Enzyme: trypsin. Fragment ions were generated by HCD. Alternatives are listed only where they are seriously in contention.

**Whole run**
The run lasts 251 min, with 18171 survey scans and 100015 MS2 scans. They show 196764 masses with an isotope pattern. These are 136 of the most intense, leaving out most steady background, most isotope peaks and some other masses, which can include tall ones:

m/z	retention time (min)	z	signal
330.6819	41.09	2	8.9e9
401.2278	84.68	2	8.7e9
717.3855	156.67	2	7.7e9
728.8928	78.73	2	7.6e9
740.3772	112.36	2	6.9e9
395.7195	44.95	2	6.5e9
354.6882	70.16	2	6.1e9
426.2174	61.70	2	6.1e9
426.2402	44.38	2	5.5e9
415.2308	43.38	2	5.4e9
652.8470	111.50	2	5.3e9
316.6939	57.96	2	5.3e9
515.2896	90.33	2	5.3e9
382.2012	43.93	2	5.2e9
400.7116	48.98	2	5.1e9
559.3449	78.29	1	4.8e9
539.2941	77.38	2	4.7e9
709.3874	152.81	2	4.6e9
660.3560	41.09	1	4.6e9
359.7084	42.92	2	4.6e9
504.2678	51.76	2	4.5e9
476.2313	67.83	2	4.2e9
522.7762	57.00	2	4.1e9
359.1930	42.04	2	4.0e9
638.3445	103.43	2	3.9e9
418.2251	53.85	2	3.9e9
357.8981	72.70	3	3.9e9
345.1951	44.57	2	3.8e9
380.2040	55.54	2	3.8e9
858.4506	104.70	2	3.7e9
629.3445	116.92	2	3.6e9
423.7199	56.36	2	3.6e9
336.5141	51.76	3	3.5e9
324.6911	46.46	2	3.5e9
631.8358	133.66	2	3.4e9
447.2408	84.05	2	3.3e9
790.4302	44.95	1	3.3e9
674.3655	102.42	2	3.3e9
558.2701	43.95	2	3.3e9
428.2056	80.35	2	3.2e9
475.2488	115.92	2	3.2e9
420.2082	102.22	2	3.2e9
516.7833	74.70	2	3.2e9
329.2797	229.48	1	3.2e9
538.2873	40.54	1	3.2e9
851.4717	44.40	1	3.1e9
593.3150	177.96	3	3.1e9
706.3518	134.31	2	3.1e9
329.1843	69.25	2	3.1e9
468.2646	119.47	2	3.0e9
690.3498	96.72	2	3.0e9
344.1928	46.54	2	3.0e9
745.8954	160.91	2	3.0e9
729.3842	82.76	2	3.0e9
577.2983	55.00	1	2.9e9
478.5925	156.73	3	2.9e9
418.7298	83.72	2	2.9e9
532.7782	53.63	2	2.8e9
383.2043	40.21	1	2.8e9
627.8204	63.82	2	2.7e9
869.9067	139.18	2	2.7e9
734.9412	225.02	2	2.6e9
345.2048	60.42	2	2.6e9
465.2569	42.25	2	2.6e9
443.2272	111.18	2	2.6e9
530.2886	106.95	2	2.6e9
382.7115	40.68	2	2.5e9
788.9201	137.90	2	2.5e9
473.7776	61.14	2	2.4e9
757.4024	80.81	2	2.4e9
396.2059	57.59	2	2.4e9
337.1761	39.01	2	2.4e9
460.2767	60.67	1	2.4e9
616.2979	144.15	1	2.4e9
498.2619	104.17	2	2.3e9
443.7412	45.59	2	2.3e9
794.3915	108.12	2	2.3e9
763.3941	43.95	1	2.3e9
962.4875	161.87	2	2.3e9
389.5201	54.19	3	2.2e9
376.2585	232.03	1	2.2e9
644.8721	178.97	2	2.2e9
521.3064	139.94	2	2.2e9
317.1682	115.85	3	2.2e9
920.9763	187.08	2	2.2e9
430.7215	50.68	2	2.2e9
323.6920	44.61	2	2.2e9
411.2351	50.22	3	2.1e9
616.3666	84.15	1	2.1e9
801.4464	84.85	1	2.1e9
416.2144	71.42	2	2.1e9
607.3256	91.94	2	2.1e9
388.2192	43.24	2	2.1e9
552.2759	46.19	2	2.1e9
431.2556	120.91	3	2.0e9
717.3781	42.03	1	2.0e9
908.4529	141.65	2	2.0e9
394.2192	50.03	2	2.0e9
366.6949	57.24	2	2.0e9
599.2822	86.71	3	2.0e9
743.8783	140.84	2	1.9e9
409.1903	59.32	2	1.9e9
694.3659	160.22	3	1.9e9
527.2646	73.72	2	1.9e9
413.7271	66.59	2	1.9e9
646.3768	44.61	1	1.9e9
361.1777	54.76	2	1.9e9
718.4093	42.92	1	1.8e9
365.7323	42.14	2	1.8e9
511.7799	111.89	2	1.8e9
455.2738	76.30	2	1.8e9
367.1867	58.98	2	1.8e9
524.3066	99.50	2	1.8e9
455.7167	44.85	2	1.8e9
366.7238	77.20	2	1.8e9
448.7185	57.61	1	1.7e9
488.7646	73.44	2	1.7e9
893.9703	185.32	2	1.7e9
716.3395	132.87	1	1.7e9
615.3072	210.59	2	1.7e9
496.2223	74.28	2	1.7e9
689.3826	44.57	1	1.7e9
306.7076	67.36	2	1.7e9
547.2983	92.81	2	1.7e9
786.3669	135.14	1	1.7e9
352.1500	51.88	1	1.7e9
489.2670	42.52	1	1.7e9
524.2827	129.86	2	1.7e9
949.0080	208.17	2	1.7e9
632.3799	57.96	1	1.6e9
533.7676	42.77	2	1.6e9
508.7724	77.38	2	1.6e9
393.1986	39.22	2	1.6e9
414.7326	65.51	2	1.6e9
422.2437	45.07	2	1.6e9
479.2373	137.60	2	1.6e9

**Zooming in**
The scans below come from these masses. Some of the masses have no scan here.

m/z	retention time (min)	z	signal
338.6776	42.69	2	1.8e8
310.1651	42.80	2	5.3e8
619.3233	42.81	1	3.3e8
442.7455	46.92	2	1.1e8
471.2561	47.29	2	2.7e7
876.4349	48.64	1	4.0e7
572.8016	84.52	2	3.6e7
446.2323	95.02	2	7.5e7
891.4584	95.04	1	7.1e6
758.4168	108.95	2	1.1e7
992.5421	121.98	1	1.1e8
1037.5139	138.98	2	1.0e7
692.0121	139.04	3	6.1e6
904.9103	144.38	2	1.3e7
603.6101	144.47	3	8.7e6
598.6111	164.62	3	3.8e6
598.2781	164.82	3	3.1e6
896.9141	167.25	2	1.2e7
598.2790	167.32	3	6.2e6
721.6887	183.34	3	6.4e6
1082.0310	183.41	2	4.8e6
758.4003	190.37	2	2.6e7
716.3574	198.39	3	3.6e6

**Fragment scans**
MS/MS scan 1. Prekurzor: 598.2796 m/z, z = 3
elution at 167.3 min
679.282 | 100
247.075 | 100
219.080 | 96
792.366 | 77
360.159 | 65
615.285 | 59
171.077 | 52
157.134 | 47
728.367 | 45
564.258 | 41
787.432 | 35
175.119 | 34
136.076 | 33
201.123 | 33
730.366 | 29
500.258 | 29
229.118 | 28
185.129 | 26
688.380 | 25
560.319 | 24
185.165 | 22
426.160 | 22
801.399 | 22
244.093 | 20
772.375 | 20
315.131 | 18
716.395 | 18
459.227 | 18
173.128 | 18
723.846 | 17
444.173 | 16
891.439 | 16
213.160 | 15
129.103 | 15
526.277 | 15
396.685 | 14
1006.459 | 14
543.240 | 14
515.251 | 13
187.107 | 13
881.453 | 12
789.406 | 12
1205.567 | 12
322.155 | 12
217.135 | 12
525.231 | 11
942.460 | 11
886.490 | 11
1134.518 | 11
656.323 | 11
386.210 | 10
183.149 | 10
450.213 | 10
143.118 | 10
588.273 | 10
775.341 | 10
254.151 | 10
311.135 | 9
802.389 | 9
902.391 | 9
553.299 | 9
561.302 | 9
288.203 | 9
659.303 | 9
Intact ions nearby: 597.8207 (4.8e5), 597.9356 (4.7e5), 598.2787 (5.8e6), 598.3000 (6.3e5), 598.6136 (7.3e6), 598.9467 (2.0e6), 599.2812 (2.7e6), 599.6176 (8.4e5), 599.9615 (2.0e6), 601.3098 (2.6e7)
Plausible peptides:
1. DMLVEAGADVLDNQM[+15.9949]R (99%)
Labelled peaks: 175.119 = y(1) | 185.165 = internal-LV-CO | 201.123 = internal-VE-CO | 213.160 = internal-LV | 219.080 = a(2) | 229.118 = internal-VE | 244.093 = internal-GAD | 247.075 = b(2) | 315.131 = internal-AGAD | 322.155 = y(2) | 360.159 = b(3) | 396.685 = y(6)^2 | 450.213 = y(3) | 459.227 = b(4) | 500.258 = y(4)-CH4SO | 564.258 = y(4) | 588.273 = b(5) | 615.285 = y(5)-CH4SO | 659.303 = b(6) | 679.282 = y(5) | 728.367 = y(6)-CH4SO | 775.341 = y(6)-NH3 | 792.366 = y(6) | 891.439 = y(7) | 902.391 = b(9) | 942.460 = y(8)-CH4SO | 1006.459 = y(8) | 1134.518 = y(10) | 1205.567 = y(11)

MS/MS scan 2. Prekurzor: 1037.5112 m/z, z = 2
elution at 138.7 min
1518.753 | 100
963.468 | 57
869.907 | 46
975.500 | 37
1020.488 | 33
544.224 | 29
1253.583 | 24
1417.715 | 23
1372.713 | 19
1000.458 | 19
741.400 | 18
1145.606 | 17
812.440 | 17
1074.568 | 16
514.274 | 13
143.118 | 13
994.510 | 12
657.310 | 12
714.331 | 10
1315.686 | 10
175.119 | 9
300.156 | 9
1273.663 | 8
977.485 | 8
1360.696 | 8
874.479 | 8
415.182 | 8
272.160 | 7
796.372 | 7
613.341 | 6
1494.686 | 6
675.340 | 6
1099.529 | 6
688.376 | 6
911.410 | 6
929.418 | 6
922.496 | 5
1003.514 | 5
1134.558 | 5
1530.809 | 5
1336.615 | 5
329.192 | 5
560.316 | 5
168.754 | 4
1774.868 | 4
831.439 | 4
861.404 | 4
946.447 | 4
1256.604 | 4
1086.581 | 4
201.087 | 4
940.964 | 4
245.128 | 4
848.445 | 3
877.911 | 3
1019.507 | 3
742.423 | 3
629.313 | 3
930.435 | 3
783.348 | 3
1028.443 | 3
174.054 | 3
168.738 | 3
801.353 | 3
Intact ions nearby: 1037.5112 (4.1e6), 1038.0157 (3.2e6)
Plausible peptides:
1. [+57.0215]-IEDELGSQAVYAGAVGQGPR (70%)
2. IE[+57.0215]DELGSQAVYAGAVGQGPR (5%)
Labelled peaks (top candidate): 143.118 = a(1) | 175.119 = y(1) | 272.160 = a(2) | 300.156 = b(2) | 329.192 = y(3) | 415.182 = b(3) | 514.274 = y(5) | 544.224 = b(4) | 613.341 = y(6) | 629.313 = a(5) | 657.310 = b(5) | 714.331 = b(6) | 741.400 = y(8) | 783.348 = b(7)-H2O | 812.440 = y(9) | 911.410 = b(8)-H2O | 929.418 = b(8) | 975.500 = y(10) | 1000.458 = b(9) | 1074.568 = y(11) | 1099.529 = b(10) | 1145.606 = y(12) | 1273.663 = y(13) | 1360.696 = y(14) | 1417.715 = y(15) | 1530.809 = y(16) | 1774.868 = y(18)

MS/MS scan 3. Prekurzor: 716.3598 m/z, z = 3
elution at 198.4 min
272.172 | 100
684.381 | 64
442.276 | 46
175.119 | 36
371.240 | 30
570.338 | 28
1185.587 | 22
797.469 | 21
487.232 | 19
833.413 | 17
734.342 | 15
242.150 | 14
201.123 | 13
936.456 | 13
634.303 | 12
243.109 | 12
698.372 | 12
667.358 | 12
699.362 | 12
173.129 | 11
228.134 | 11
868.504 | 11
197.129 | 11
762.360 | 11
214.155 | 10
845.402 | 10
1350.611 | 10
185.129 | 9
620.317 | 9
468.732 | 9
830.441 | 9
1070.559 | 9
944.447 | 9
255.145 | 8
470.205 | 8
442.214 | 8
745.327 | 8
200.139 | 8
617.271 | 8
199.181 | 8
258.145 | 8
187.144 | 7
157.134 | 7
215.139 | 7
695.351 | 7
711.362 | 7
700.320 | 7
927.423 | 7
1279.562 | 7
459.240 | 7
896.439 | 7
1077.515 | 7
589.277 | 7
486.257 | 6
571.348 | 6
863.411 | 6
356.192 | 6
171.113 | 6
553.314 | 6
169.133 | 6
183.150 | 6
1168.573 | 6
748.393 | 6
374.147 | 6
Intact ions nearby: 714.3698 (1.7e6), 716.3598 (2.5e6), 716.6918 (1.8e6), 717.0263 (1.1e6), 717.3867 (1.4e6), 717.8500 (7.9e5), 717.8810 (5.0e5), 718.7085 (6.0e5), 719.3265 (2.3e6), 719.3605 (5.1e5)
Plausible peptides:
1. AGMNLFQTVDSDALNQAVPR (99%)
Labelled peaks: 157.134 = internal-AL-CO | 169.133 = internal-VP-CO | 171.113 = internal-AV | 173.129 = internal-TV-CO | 175.119 = y(1) | 185.129 = internal-AL | 197.129 = internal-VP | 200.139 = internal-NL-CO | 201.123 = internal-TV | 228.134 = internal-NL | 243.109 = internal-NQ | 255.145 = y(2)-NH3 | 272.172 = y(2) | 356.192 = internal-LNQ | 371.240 = y(3) | 374.147 = b(4) | 442.276 = y(4) | 459.240 = a(5) | 470.205 = b(5)-NH3 | 487.232 = b(5) | 553.314 = y(5)-NH3 | 570.338 = y(5) | 617.271 = b(6)-NH3 | 634.303 = b(6) | 667.358 = y(6)-NH3 | 684.381 = y(6) | 745.327 = b(7)-NH3 | 762.360 = b(7) | 797.469 = y(7) | 845.402 = b(8)-H2O | 863.411 = b(8) | 868.504 = y(8) | 1070.559 = y(10) | 1077.515 = b(10) | 1168.573 = y(11)-NH3 | 1185.587 = y(11) | 1279.562 = b(12) | 1350.611 = b(13)

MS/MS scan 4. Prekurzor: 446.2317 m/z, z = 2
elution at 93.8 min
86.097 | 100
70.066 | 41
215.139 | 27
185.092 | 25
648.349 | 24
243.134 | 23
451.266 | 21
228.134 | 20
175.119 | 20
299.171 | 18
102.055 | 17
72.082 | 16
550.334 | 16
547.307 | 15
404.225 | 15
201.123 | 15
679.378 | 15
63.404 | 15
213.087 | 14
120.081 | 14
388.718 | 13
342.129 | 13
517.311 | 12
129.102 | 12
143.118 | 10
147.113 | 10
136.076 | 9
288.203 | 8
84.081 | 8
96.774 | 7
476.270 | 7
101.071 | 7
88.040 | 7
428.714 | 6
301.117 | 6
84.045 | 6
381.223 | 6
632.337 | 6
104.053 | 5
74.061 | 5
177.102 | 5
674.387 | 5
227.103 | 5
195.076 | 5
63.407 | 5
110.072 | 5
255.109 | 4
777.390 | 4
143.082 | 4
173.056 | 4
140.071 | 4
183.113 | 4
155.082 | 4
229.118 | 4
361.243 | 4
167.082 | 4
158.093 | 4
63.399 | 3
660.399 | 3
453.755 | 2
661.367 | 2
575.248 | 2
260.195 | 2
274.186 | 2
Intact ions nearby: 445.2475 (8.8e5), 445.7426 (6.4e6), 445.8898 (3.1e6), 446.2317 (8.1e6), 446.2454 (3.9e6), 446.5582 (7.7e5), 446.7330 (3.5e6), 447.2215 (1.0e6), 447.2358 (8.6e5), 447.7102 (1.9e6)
Plausible peptides:
1. DPEVYIR (99%)
Labelled peaks: 70.066 = immonium P | 72.082 = immonium V | 84.045 = immonium E-H2O | 86.097 = immonium L/I | 88.040 = a(1) | 102.055 = immonium E | 136.076 = immonium Y | 158.093 = y(1)-NH3 | 175.119 = y(1) | 185.092 = a(2) | 195.076 = b(2)-H2O | 201.123 = internal-EV-CO | 213.087 = b(2) | 227.103 = internal-PE | 229.118 = internal-EV | 288.203 = y(2) | 342.129 = b(3) | 388.718 = y(6)^2 | 451.266 = y(3) | 550.334 = y(4) | 661.367 = y(5)-H2O | 679.378 = y(5)

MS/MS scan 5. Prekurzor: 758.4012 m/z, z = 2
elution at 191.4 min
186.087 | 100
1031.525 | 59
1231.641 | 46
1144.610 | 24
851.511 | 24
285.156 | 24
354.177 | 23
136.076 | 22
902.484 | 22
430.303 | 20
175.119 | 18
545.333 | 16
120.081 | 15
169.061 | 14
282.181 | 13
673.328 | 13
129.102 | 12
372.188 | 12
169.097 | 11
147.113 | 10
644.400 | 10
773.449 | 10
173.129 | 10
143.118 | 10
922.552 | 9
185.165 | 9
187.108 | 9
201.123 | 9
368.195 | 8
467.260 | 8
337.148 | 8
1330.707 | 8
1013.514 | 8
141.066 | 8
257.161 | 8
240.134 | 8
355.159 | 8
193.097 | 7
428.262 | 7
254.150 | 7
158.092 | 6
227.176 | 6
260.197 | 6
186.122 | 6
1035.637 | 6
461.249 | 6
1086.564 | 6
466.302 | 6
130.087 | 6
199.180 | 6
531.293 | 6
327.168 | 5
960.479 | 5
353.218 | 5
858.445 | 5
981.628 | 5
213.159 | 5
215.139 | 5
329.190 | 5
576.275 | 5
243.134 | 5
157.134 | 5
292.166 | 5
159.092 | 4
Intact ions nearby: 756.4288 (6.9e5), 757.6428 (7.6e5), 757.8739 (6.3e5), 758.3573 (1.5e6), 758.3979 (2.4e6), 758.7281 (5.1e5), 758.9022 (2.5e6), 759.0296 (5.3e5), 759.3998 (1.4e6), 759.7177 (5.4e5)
Plausible peptides:
1. ANVSIEEEVDGLIK (99%)
Labelled peaks: 129.102 = y(1)-H2O | 130.087 = y(1)-NH3 | 147.113 = y(1) | 158.092 = a(2) | 169.061 = b(2)-NH3 | 169.097 = internal-VS-H2O | 173.129 = internal-SI-CO | 186.087 = b(2) | 187.108 = internal-VS | 199.180 = internal-LI-CO | 201.123 = internal-SI | 215.139 = internal-IE-CO | 227.176 = internal-LI | 243.134 = internal-IE | 257.161 = a(3) | 260.197 = y(2) | 285.156 = b(3) | 354.177 = b(4)-H2O | 355.159 = b(4)-NH3 | 372.188 = b(4) | 430.303 = y(4) | 467.260 = b(5)-H2O | 545.333 = y(5) | 644.400 = y(6) | 902.484 = y(8) | 1013.514 = y(9)-H2O | 1031.525 = y(9) | 1144.610 = y(10) | 1231.641 = y(11) | 1330.707 = y(12)

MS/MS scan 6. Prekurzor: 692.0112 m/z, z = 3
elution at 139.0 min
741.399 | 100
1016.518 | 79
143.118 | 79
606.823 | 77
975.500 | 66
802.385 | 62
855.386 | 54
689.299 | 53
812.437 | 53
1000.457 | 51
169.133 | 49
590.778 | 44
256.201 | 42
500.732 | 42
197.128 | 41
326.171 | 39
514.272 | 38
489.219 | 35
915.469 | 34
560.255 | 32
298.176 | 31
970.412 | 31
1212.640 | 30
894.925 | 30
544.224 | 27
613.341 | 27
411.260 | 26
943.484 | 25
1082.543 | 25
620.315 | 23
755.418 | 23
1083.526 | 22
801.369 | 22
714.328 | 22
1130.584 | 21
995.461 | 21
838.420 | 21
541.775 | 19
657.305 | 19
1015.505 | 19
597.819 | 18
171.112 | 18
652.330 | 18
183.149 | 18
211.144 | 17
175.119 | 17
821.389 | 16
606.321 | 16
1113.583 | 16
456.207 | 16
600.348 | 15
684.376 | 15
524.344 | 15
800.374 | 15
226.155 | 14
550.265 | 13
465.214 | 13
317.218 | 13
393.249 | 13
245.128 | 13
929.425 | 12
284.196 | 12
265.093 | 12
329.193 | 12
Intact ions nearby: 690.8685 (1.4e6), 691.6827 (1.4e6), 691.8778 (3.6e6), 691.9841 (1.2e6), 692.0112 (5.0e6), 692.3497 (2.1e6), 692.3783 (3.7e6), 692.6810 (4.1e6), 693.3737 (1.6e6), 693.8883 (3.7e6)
Plausible peptides:
1. [+57.0215]-IEDELGSQAVYAGAVGQGPR (60%)
2. IE[+57.0215]DELGSQAVYAGAVGQGPR (10%)
3. IEDE[+57.0215]LGSQAVYAGAVGQGPR (10%)
4. IED[+57.0215]ELGSQAVYAGAVGQGPR (5%)
Labelled peaks (top candidate): 143.118 = a(1) | 171.112 = b(1) | 175.119 = y(1) | 329.193 = y(3) | 514.272 = y(5) | 544.224 = b(4) | 613.341 = y(6) | 657.305 = b(5) | 684.376 = y(7) | 714.328 = b(6) | 741.399 = y(8) | 801.369 = b(7) | 812.437 = y(9) | 929.425 = b(8) | 975.500 = y(10) | 1000.457 = b(9)

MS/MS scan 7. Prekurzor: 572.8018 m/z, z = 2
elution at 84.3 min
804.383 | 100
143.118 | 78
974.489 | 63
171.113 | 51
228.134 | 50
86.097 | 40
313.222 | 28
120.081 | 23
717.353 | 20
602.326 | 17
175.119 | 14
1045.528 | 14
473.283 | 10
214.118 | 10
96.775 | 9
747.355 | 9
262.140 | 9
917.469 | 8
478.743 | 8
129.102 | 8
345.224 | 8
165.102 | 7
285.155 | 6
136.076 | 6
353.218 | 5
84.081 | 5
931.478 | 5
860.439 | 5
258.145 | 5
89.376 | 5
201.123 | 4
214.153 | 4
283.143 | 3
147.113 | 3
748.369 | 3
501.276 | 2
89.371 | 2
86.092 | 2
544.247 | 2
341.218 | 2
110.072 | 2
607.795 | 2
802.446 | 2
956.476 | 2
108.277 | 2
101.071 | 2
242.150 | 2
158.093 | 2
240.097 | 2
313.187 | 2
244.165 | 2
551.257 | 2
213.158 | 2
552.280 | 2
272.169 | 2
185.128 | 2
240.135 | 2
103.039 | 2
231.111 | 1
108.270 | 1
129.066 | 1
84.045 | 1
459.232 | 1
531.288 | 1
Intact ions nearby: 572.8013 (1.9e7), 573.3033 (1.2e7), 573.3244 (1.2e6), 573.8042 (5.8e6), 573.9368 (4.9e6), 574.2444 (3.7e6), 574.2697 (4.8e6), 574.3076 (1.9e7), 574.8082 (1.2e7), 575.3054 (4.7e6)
Plausible peptides:
1. VAGISDEQGIR (99%)
Labelled peaks: 84.045 = immonium E-H2O | 86.097 = immonium L/I | 101.071 = immonium Q | 129.066 = internal-AG | 143.118 = a(2) | 158.093 = y(1)-NH3 | 171.113 = b(2) | 175.119 = y(1) | 201.123 = internal-IS | 228.134 = b(3) | 240.135 = internal-GIS-H2O | 242.150 = internal-AGI | 258.145 = internal-GIS | 313.222 = a(4) | 341.218 = b(4) | 345.224 = y(3) | 473.283 = y(4) | 478.743 = y(9)-H2O^2 | 602.326 = y(5) | 717.353 = y(6) | 804.383 = y(7) | 917.469 = y(8) | 956.476 = y(9)-H2O | 974.489 = y(9) | 1045.528 = y(10)

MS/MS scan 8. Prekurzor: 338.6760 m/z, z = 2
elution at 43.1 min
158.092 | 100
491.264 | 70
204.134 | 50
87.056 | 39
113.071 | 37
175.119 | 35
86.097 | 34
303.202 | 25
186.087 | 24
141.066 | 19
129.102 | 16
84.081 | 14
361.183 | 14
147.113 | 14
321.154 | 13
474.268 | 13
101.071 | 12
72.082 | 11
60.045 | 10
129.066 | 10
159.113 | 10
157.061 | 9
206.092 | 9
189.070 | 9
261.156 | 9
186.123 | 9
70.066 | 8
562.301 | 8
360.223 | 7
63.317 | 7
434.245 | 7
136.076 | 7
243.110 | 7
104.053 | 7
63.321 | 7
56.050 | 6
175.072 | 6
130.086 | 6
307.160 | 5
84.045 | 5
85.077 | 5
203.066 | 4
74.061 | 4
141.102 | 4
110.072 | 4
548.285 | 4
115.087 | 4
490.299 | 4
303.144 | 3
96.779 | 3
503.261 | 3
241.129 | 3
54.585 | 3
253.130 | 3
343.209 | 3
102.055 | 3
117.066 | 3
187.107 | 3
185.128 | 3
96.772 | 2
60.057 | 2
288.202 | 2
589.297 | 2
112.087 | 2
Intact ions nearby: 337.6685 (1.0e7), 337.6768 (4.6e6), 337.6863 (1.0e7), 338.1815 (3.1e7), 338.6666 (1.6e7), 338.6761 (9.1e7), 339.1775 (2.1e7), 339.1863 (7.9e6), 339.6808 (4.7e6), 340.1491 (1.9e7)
Plausible peptides:
1. [+57.0215]-GAGMVGK (85%)
Labelled peaks: 72.082 = immonium V | 84.081 = immonium K-NH3 | 87.056 = a(1) | 101.071 = internal-AG-CO | 104.053 = immonium M | 129.066 = internal-AG | 129.102 = y(1)-H2O | 130.086 = y(1)-NH3 | 147.113 = y(1) | 158.092 = a(2) | 186.087 = b(2) | 186.123 = y(2)-H2O | 187.107 = y(2)-NH3 | 189.070 = internal-GM | 204.134 = y(2) | 243.110 = b(3) | 303.202 = y(3) | 434.245 = y(4) | 491.264 = y(5) | 562.301 = y(6)

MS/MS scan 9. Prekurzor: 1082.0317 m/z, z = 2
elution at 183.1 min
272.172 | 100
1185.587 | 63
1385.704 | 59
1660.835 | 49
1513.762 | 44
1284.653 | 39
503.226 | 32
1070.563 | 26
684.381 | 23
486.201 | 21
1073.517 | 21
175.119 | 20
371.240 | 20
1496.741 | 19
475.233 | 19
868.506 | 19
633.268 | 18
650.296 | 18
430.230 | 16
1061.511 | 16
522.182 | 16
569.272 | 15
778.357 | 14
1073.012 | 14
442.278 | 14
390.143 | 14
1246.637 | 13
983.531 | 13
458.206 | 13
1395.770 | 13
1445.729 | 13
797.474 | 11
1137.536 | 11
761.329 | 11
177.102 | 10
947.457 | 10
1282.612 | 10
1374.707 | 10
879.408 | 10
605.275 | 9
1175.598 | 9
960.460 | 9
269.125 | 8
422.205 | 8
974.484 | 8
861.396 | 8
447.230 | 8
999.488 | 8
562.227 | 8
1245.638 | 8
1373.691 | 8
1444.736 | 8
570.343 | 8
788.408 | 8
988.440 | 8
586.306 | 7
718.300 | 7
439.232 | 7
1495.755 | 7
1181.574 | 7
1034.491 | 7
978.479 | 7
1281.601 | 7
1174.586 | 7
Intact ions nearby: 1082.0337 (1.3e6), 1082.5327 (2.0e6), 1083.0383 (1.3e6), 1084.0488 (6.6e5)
Against scan 3, the neutral mass is about 15.99 Da heavier. Recurring here: scan 3's y(3), y(4), y(5), y(6), y(7), y(8), y(10) and y(11). Moved by the same mass: scan 3's b(4) to 390.143, b(5) to 503.226, b(6) to 650.296, b(7) to 778.357, b(8) to 879.408.
Plausible peptides:
1. AGM[+15.9949]NLFQTVDSDALNQAVPR (99%)
Labelled peaks: 175.119 = y(1) | 272.172 = y(2) | 371.240 = y(3) | 390.143 = b(4) | 439.232 = b(5)-CH4SO | 442.278 = y(4) | 475.233 = a(5) | 486.201 = b(5)-NH3 | 503.226 = b(5) | 570.343 = y(5) | 633.268 = b(6)-NH3 | 650.296 = b(6) | 684.381 = y(6) | 761.329 = b(7)-NH3 | 778.357 = b(7) | 797.474 = y(7) | 861.396 = b(8)-H2O | 868.506 = y(8) | 879.408 = b(8) | 960.460 = b(9)-H2O | 978.479 = b(9) | 983.531 = y(9) | 1070.563 = y(10) | 1073.012 = prec-H2O^2 | 1073.517 = prec-NH3^2 | 1185.587 = y(11) | 1284.653 = y(12) | 1385.704 = y(13) | 1495.755 = y(14)-H2O | 1496.741 = y(14)-NH3 | 1513.762 = y(14) | 1660.835 = y(15)

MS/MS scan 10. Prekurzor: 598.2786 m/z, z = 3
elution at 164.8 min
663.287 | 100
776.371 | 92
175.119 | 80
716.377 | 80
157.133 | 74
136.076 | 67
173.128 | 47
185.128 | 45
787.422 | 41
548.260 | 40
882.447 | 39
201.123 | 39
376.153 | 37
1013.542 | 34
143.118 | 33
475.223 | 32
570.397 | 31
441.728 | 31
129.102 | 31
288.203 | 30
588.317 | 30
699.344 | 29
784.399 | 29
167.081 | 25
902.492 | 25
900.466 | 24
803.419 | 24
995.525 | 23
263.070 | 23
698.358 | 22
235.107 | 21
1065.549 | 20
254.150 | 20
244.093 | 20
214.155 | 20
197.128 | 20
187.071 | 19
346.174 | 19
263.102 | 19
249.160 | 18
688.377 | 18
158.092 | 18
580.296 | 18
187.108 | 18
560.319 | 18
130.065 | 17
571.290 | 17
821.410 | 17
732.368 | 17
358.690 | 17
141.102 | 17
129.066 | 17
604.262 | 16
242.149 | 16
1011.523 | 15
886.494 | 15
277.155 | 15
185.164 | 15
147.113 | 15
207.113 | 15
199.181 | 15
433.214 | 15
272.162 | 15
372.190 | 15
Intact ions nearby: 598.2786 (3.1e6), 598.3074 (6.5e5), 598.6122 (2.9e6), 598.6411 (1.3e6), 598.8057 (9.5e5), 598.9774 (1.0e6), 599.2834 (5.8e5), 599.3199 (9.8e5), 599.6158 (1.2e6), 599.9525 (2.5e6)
Plausible peptides:
1. DM[+15.9949]LVEAGADVLDNQMR (99%)
Labelled peaks: 158.092 = y(1)-NH3 | 175.119 = y(1) | 244.093 = internal-GAD | 263.070 = b(2) | 376.153 = b(3) | 475.223 = b(4) | 548.260 = y(4) | 604.262 = b(5) | 663.287 = y(5) | 776.371 = y(6)

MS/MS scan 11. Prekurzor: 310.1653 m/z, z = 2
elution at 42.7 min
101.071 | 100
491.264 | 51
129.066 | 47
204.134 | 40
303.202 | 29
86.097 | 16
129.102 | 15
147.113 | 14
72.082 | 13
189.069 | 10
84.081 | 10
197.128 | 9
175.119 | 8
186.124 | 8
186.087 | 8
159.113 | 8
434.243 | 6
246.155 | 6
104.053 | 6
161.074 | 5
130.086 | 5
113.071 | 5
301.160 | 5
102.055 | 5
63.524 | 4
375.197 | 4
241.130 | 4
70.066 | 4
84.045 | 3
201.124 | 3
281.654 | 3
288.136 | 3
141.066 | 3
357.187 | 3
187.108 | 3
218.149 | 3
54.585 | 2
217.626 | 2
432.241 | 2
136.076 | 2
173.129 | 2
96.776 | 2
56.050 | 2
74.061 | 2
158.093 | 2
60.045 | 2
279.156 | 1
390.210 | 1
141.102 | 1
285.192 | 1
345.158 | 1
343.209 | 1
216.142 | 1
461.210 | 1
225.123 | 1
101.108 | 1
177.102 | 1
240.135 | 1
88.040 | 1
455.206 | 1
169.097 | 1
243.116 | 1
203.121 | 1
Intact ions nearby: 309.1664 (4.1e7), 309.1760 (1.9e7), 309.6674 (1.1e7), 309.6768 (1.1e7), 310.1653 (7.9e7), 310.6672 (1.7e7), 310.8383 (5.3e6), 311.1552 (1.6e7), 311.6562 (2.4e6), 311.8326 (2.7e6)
Compared with scan 8, this peptide measures about 57.02 Da lighter. The peaks in common include scan 8's y(1), y(2), y(3), y(4) and y(5). Shifted by that mass: scan 8's b(2) to 129.066, b(3) to 186.087.
Plausible peptides:
1. GAGMVGK (99%)
Labelled peaks: 72.082 = immonium V | 84.081 = immonium K-NH3 | 101.071 = a(2) | 101.108 = immonium K | 104.053 = immonium M | 129.066 = b(2) | 129.102 = y(1)-H2O | 130.086 = y(1)-NH3 | 147.113 = y(1) | 158.093 = a(3) | 161.074 = internal-GM-CO | 186.087 = b(3) | 186.124 = y(2)-H2O | 187.108 = y(2)-NH3 | 189.069 = internal-GM | 204.134 = y(2) | 217.626 = y(4)^2 | 281.654 = y(6)^2 | 285.192 = y(3)-H2O | 288.136 = internal-GMV | 301.160 = prec-H2O^2 | 303.202 = y(3) | 345.158 = internal-GMVG | 434.243 = y(4) | 455.206 = b(6)-H2O | 491.264 = y(5)

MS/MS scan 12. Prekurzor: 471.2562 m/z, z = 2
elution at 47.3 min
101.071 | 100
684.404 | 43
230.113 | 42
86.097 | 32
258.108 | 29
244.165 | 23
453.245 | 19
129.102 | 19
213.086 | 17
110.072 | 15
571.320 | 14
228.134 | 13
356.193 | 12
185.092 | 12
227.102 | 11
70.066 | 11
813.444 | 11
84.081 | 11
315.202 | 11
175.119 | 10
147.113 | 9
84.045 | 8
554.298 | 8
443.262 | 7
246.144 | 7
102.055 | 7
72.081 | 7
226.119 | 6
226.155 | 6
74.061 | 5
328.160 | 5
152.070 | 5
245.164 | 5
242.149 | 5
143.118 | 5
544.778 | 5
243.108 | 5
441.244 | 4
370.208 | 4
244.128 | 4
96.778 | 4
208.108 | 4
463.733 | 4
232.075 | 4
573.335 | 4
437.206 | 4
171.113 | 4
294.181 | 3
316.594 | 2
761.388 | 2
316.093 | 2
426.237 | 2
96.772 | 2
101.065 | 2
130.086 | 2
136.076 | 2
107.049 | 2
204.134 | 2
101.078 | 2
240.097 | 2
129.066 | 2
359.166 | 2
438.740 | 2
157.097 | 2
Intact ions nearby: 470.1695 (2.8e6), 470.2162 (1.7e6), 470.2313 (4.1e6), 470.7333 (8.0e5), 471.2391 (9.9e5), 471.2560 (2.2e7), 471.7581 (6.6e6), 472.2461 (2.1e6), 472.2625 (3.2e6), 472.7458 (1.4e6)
Plausible peptides:
1. [+57.0215]-AEIQQAPK (80%)
Labelled peaks: 70.066 = immonium P | 84.045 = immonium E-H2O | 84.081 = immonium K-NH3 | 86.097 = immonium L/I | 101.071 = a(1) | 102.055 = immonium E | 129.066 = b(1) | 129.102 = y(1)-H2O | 130.086 = y(1)-NH3 | 147.113 = y(1) | 226.155 = y(2)-H2O | 230.113 = a(2) | 240.097 = b(2)-H2O | 242.149 = internal-IQ | 244.165 = y(2) | 258.108 = b(2) | 315.202 = y(3) | 328.160 = internal-QQA | 370.208 = internal-IQQ | 426.237 = y(4)-NH3 | 441.244 = internal-IQQA | 443.262 = y(4) | 554.298 = y(5)-NH3 | 571.320 = y(5) | 684.404 = y(6) | 813.444 = y(7)

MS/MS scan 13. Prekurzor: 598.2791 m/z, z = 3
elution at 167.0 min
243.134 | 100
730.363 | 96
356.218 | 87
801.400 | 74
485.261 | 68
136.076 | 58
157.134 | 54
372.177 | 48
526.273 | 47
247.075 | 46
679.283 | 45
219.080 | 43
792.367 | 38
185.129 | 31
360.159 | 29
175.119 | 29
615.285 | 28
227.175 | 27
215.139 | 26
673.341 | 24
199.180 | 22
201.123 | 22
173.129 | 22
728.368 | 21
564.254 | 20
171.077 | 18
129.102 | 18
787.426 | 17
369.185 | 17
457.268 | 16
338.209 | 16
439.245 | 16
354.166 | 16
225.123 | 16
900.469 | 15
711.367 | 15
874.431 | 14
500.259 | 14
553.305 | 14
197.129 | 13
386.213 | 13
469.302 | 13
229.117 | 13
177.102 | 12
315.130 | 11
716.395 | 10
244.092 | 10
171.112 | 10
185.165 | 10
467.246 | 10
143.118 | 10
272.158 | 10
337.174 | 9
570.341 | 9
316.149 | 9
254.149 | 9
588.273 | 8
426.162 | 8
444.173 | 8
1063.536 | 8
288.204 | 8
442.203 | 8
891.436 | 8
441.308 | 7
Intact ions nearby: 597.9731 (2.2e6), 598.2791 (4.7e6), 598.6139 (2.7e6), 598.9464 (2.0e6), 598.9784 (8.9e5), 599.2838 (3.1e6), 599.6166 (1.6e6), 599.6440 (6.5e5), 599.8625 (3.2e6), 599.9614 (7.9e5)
Same precursor as scan 1 and at about the same time. The peaks in common include that scan's b(2), b(3), b(5), y(1), y(4), y(5), y(6) and y(7).
Plausible peptides:
1. DMLVEAGADVLDNQM[+15.9949]R (99%)
Labelled peaks: 175.119 = y(1) | 219.080 = a(2) | 247.075 = b(2) | 360.159 = b(3) | 386.213 = y(3)-CH4SO | 500.259 = y(4)-CH4SO | 564.254 = y(4) | 588.273 = b(5) | 615.285 = y(5)-CH4SO | 679.283 = y(5) | 728.368 = y(6)-CH4SO | 792.367 = y(6) | 891.436 = y(7)

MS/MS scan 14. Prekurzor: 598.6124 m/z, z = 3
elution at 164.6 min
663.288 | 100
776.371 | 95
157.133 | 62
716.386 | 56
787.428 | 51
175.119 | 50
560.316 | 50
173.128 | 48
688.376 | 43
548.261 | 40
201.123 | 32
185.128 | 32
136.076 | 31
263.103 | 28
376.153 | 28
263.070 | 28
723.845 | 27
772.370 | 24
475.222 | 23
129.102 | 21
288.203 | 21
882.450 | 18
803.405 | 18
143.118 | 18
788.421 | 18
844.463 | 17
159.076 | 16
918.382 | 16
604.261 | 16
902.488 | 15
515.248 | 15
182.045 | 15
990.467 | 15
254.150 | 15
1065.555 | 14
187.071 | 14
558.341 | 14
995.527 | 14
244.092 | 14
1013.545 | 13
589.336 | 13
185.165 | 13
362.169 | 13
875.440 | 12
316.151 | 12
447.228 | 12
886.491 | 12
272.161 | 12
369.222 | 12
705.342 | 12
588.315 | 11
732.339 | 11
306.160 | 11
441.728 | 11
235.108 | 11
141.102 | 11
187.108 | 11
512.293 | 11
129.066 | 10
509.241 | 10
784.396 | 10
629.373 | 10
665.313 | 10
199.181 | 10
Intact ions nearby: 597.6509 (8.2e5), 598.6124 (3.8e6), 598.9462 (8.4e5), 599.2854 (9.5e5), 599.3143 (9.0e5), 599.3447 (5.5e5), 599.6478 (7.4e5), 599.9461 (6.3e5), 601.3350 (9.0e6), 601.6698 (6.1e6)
Plausible peptides:
1. DM[+15.9949]LVEAGADVLDNQMR as its M+1 isotope (99%)
Labelled peaks: 175.119 = y(1) | 244.092 = internal-GAD | 263.070 = b(2) | 306.160 = y(2) | 376.153 = b(3) | 447.228 = a(4) | 475.222 = b(4) | 548.261 = y(4) | 604.261 = b(5) | 663.288 = y(5) | 776.371 = y(6) | 875.440 = y(7) | 918.382 = b(9) | 990.467 = y(8)

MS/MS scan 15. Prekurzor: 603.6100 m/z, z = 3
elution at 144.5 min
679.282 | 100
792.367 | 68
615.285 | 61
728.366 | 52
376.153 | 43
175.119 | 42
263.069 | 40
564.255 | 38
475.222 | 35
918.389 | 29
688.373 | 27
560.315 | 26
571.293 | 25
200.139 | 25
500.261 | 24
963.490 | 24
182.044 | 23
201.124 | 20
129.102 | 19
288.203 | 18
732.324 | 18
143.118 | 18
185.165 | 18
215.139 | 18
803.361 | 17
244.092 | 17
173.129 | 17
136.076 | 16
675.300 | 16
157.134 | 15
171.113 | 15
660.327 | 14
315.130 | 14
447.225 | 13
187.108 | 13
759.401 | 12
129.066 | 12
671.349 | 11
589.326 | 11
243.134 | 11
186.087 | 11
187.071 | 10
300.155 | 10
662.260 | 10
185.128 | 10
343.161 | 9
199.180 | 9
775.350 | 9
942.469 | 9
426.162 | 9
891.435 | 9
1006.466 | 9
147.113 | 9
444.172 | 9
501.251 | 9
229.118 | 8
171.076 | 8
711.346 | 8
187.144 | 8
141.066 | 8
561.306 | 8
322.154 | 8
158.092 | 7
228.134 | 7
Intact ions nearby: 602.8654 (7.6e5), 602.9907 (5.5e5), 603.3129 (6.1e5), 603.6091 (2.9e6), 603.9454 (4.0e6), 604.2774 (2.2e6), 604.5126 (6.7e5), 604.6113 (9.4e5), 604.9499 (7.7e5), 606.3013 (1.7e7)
Against scan 1, this peptide measures about 15.99 Da heavier. The peaks in common include scan 1's y(1), y(2), y(4), y(5), y(6), y(7) and y(8). Shifted by that mass: that scan's b(2) to 263.069, b(3) to 376.153, b(4) to 475.222, b(6) to 675.300, b(9) to 918.389.
Plausible peptides:
1. DM[+15.9949]LVEAGADVLDNQM[+15.9949]R (99%)
Labelled peaks: 158.092 = y(1)-NH3 | 175.119 = y(1) | 244.092 = internal-GAD | 263.069 = b(2) | 300.155 = internal-VEA | 315.130 = internal-AGAD | 322.154 = y(2) | 343.161 = internal-LDN | 376.153 = b(3) | 447.225 = a(4) | 475.222 = b(4) | 500.261 = y(4)-CH4SO | 564.255 = y(4) | 615.285 = y(5)-CH4SO | 662.260 = y(5)-NH3 | 675.300 = b(6) | 679.282 = y(5) | 728.366 = y(6)-CH4SO | 732.324 = b(7) | 792.367 = y(6) | 803.361 = b(8) | 891.435 = y(7) | 918.389 = b(9) | 942.469 = y(8)-CH4SO | 1006.466 = y(8)

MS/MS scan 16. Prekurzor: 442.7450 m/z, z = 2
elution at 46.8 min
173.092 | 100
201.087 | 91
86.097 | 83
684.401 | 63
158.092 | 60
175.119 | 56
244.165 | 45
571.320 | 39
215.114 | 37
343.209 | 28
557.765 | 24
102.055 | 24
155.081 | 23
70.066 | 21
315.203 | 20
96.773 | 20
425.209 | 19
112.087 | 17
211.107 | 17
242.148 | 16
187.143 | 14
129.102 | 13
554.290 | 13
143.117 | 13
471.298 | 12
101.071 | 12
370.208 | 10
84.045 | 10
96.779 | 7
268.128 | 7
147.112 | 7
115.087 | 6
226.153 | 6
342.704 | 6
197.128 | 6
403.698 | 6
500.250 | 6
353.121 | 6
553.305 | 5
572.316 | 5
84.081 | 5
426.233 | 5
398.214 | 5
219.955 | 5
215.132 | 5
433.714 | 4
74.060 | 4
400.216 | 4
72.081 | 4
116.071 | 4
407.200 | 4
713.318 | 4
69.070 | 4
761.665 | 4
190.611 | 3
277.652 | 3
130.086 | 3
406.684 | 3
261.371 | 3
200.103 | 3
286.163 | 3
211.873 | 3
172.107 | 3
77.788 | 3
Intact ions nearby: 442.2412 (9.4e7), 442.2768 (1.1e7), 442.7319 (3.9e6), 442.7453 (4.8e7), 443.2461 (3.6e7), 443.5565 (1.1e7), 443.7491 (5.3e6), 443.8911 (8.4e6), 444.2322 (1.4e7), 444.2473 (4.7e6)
Plausible peptides:
1. AEIQQAPK (95%)
Labelled peaks: 70.066 = immonium P | 84.045 = immonium E-H2O | 84.081 = immonium K-NH3 | 86.097 = immonium L/I | 101.071 = immonium Q | 102.055 = immonium E | 129.102 = y(1)-H2O | 130.086 = y(1)-NH3 | 147.112 = y(1) | 172.107 = internal-QA-CO | 173.092 = a(2) | 200.103 = internal-QA | 201.087 = b(2) | 226.153 = y(2)-H2O | 242.148 = internal-IQ | 244.165 = y(2) | 277.652 = y(5)-NH3^2 | 286.163 = y(5)^2 | 315.203 = y(3) | 342.704 = y(6)^2 | 370.208 = internal-IQQ | 426.233 = y(4)-NH3 | 554.290 = y(5)-NH3 | 571.320 = y(5) | 684.401 = y(6)

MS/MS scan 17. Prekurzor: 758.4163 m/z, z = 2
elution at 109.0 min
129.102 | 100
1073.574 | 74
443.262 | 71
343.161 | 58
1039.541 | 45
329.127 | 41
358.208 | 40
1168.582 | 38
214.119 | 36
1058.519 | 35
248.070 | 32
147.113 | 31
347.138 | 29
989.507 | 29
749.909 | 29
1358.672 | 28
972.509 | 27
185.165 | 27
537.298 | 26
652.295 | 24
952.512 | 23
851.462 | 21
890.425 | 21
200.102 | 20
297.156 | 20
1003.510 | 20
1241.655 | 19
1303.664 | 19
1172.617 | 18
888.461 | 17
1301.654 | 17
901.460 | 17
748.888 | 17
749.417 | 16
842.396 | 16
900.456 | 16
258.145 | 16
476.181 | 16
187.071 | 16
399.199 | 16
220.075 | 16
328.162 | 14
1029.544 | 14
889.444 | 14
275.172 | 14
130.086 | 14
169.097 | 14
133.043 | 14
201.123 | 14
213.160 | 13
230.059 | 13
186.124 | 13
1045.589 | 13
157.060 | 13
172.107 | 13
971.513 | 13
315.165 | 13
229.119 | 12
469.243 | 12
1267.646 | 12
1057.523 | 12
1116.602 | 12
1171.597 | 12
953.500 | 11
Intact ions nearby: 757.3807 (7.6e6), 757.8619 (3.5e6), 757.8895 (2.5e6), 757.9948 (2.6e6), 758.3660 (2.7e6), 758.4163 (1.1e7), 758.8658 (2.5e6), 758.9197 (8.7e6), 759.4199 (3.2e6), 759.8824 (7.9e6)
Plausible peptides:
1. RQEIFQGLTPAQK (65%)
2. LVSNLTGM[+15.9949]VVQPNK (10%)
Labelled peaks (top candidate): 129.102 = y(1)-H2O | 130.086 = y(1)-NH3 | 147.113 = y(1) | 258.145 = y(2)-NH3 | 275.172 = y(2) | 297.156 = internal-PAQ | 443.262 = y(4) | 537.298 = b(9)^2 | 749.417 = prec-H2O^2 | 749.909 = prec-NH3^2 | 1073.574 = b(9) | 1241.655 = b(11)

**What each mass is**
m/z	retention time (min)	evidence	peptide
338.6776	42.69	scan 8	[+57.0215]-GAGMVGK
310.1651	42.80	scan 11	GAGMVGK
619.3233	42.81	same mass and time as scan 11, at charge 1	GAGMVGK
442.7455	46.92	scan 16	AEIQQAPK
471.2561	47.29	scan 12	[+57.0215]-AEIQQAPK (uncertain)
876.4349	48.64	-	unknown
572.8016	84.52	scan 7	VAGISDEQGIR
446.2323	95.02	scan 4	DPEVYIR
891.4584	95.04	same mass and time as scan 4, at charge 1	DPEVYIR
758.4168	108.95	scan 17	RQEIFQGLTPAQK (uncertain)
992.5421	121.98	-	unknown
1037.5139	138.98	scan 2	[+57.0215]-IEDELGSQAVYAGAVGQGPR (uncertain)
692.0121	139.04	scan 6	[+57.0215]-IEDELGSQAVYAGAVGQGPR (site uncertain)
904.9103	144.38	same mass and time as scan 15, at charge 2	DM[+15.9949]LVEAGADVLDNQM[+15.9949]R
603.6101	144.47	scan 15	DM[+15.9949]LVEAGADVLDNQM[+15.9949]R
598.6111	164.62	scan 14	DM[+15.9949]LVEAGADVLDNQMR as its M+1 isotope
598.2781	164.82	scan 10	DM[+15.9949]LVEAGADVLDNQMR
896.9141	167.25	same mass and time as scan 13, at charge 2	DMLVEAGADVLDNQM[+15.9949]R
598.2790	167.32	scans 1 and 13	DMLVEAGADVLDNQM[+15.9949]R
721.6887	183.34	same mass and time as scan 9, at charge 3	AGM[+15.9949]NLFQTVDSDALNQAVPR
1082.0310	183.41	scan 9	AGM[+15.9949]NLFQTVDSDALNQAVPR
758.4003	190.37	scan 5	ANVSIEEEVDGLIK
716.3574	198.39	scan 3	AGMNLFQTVDSDALNQAVPR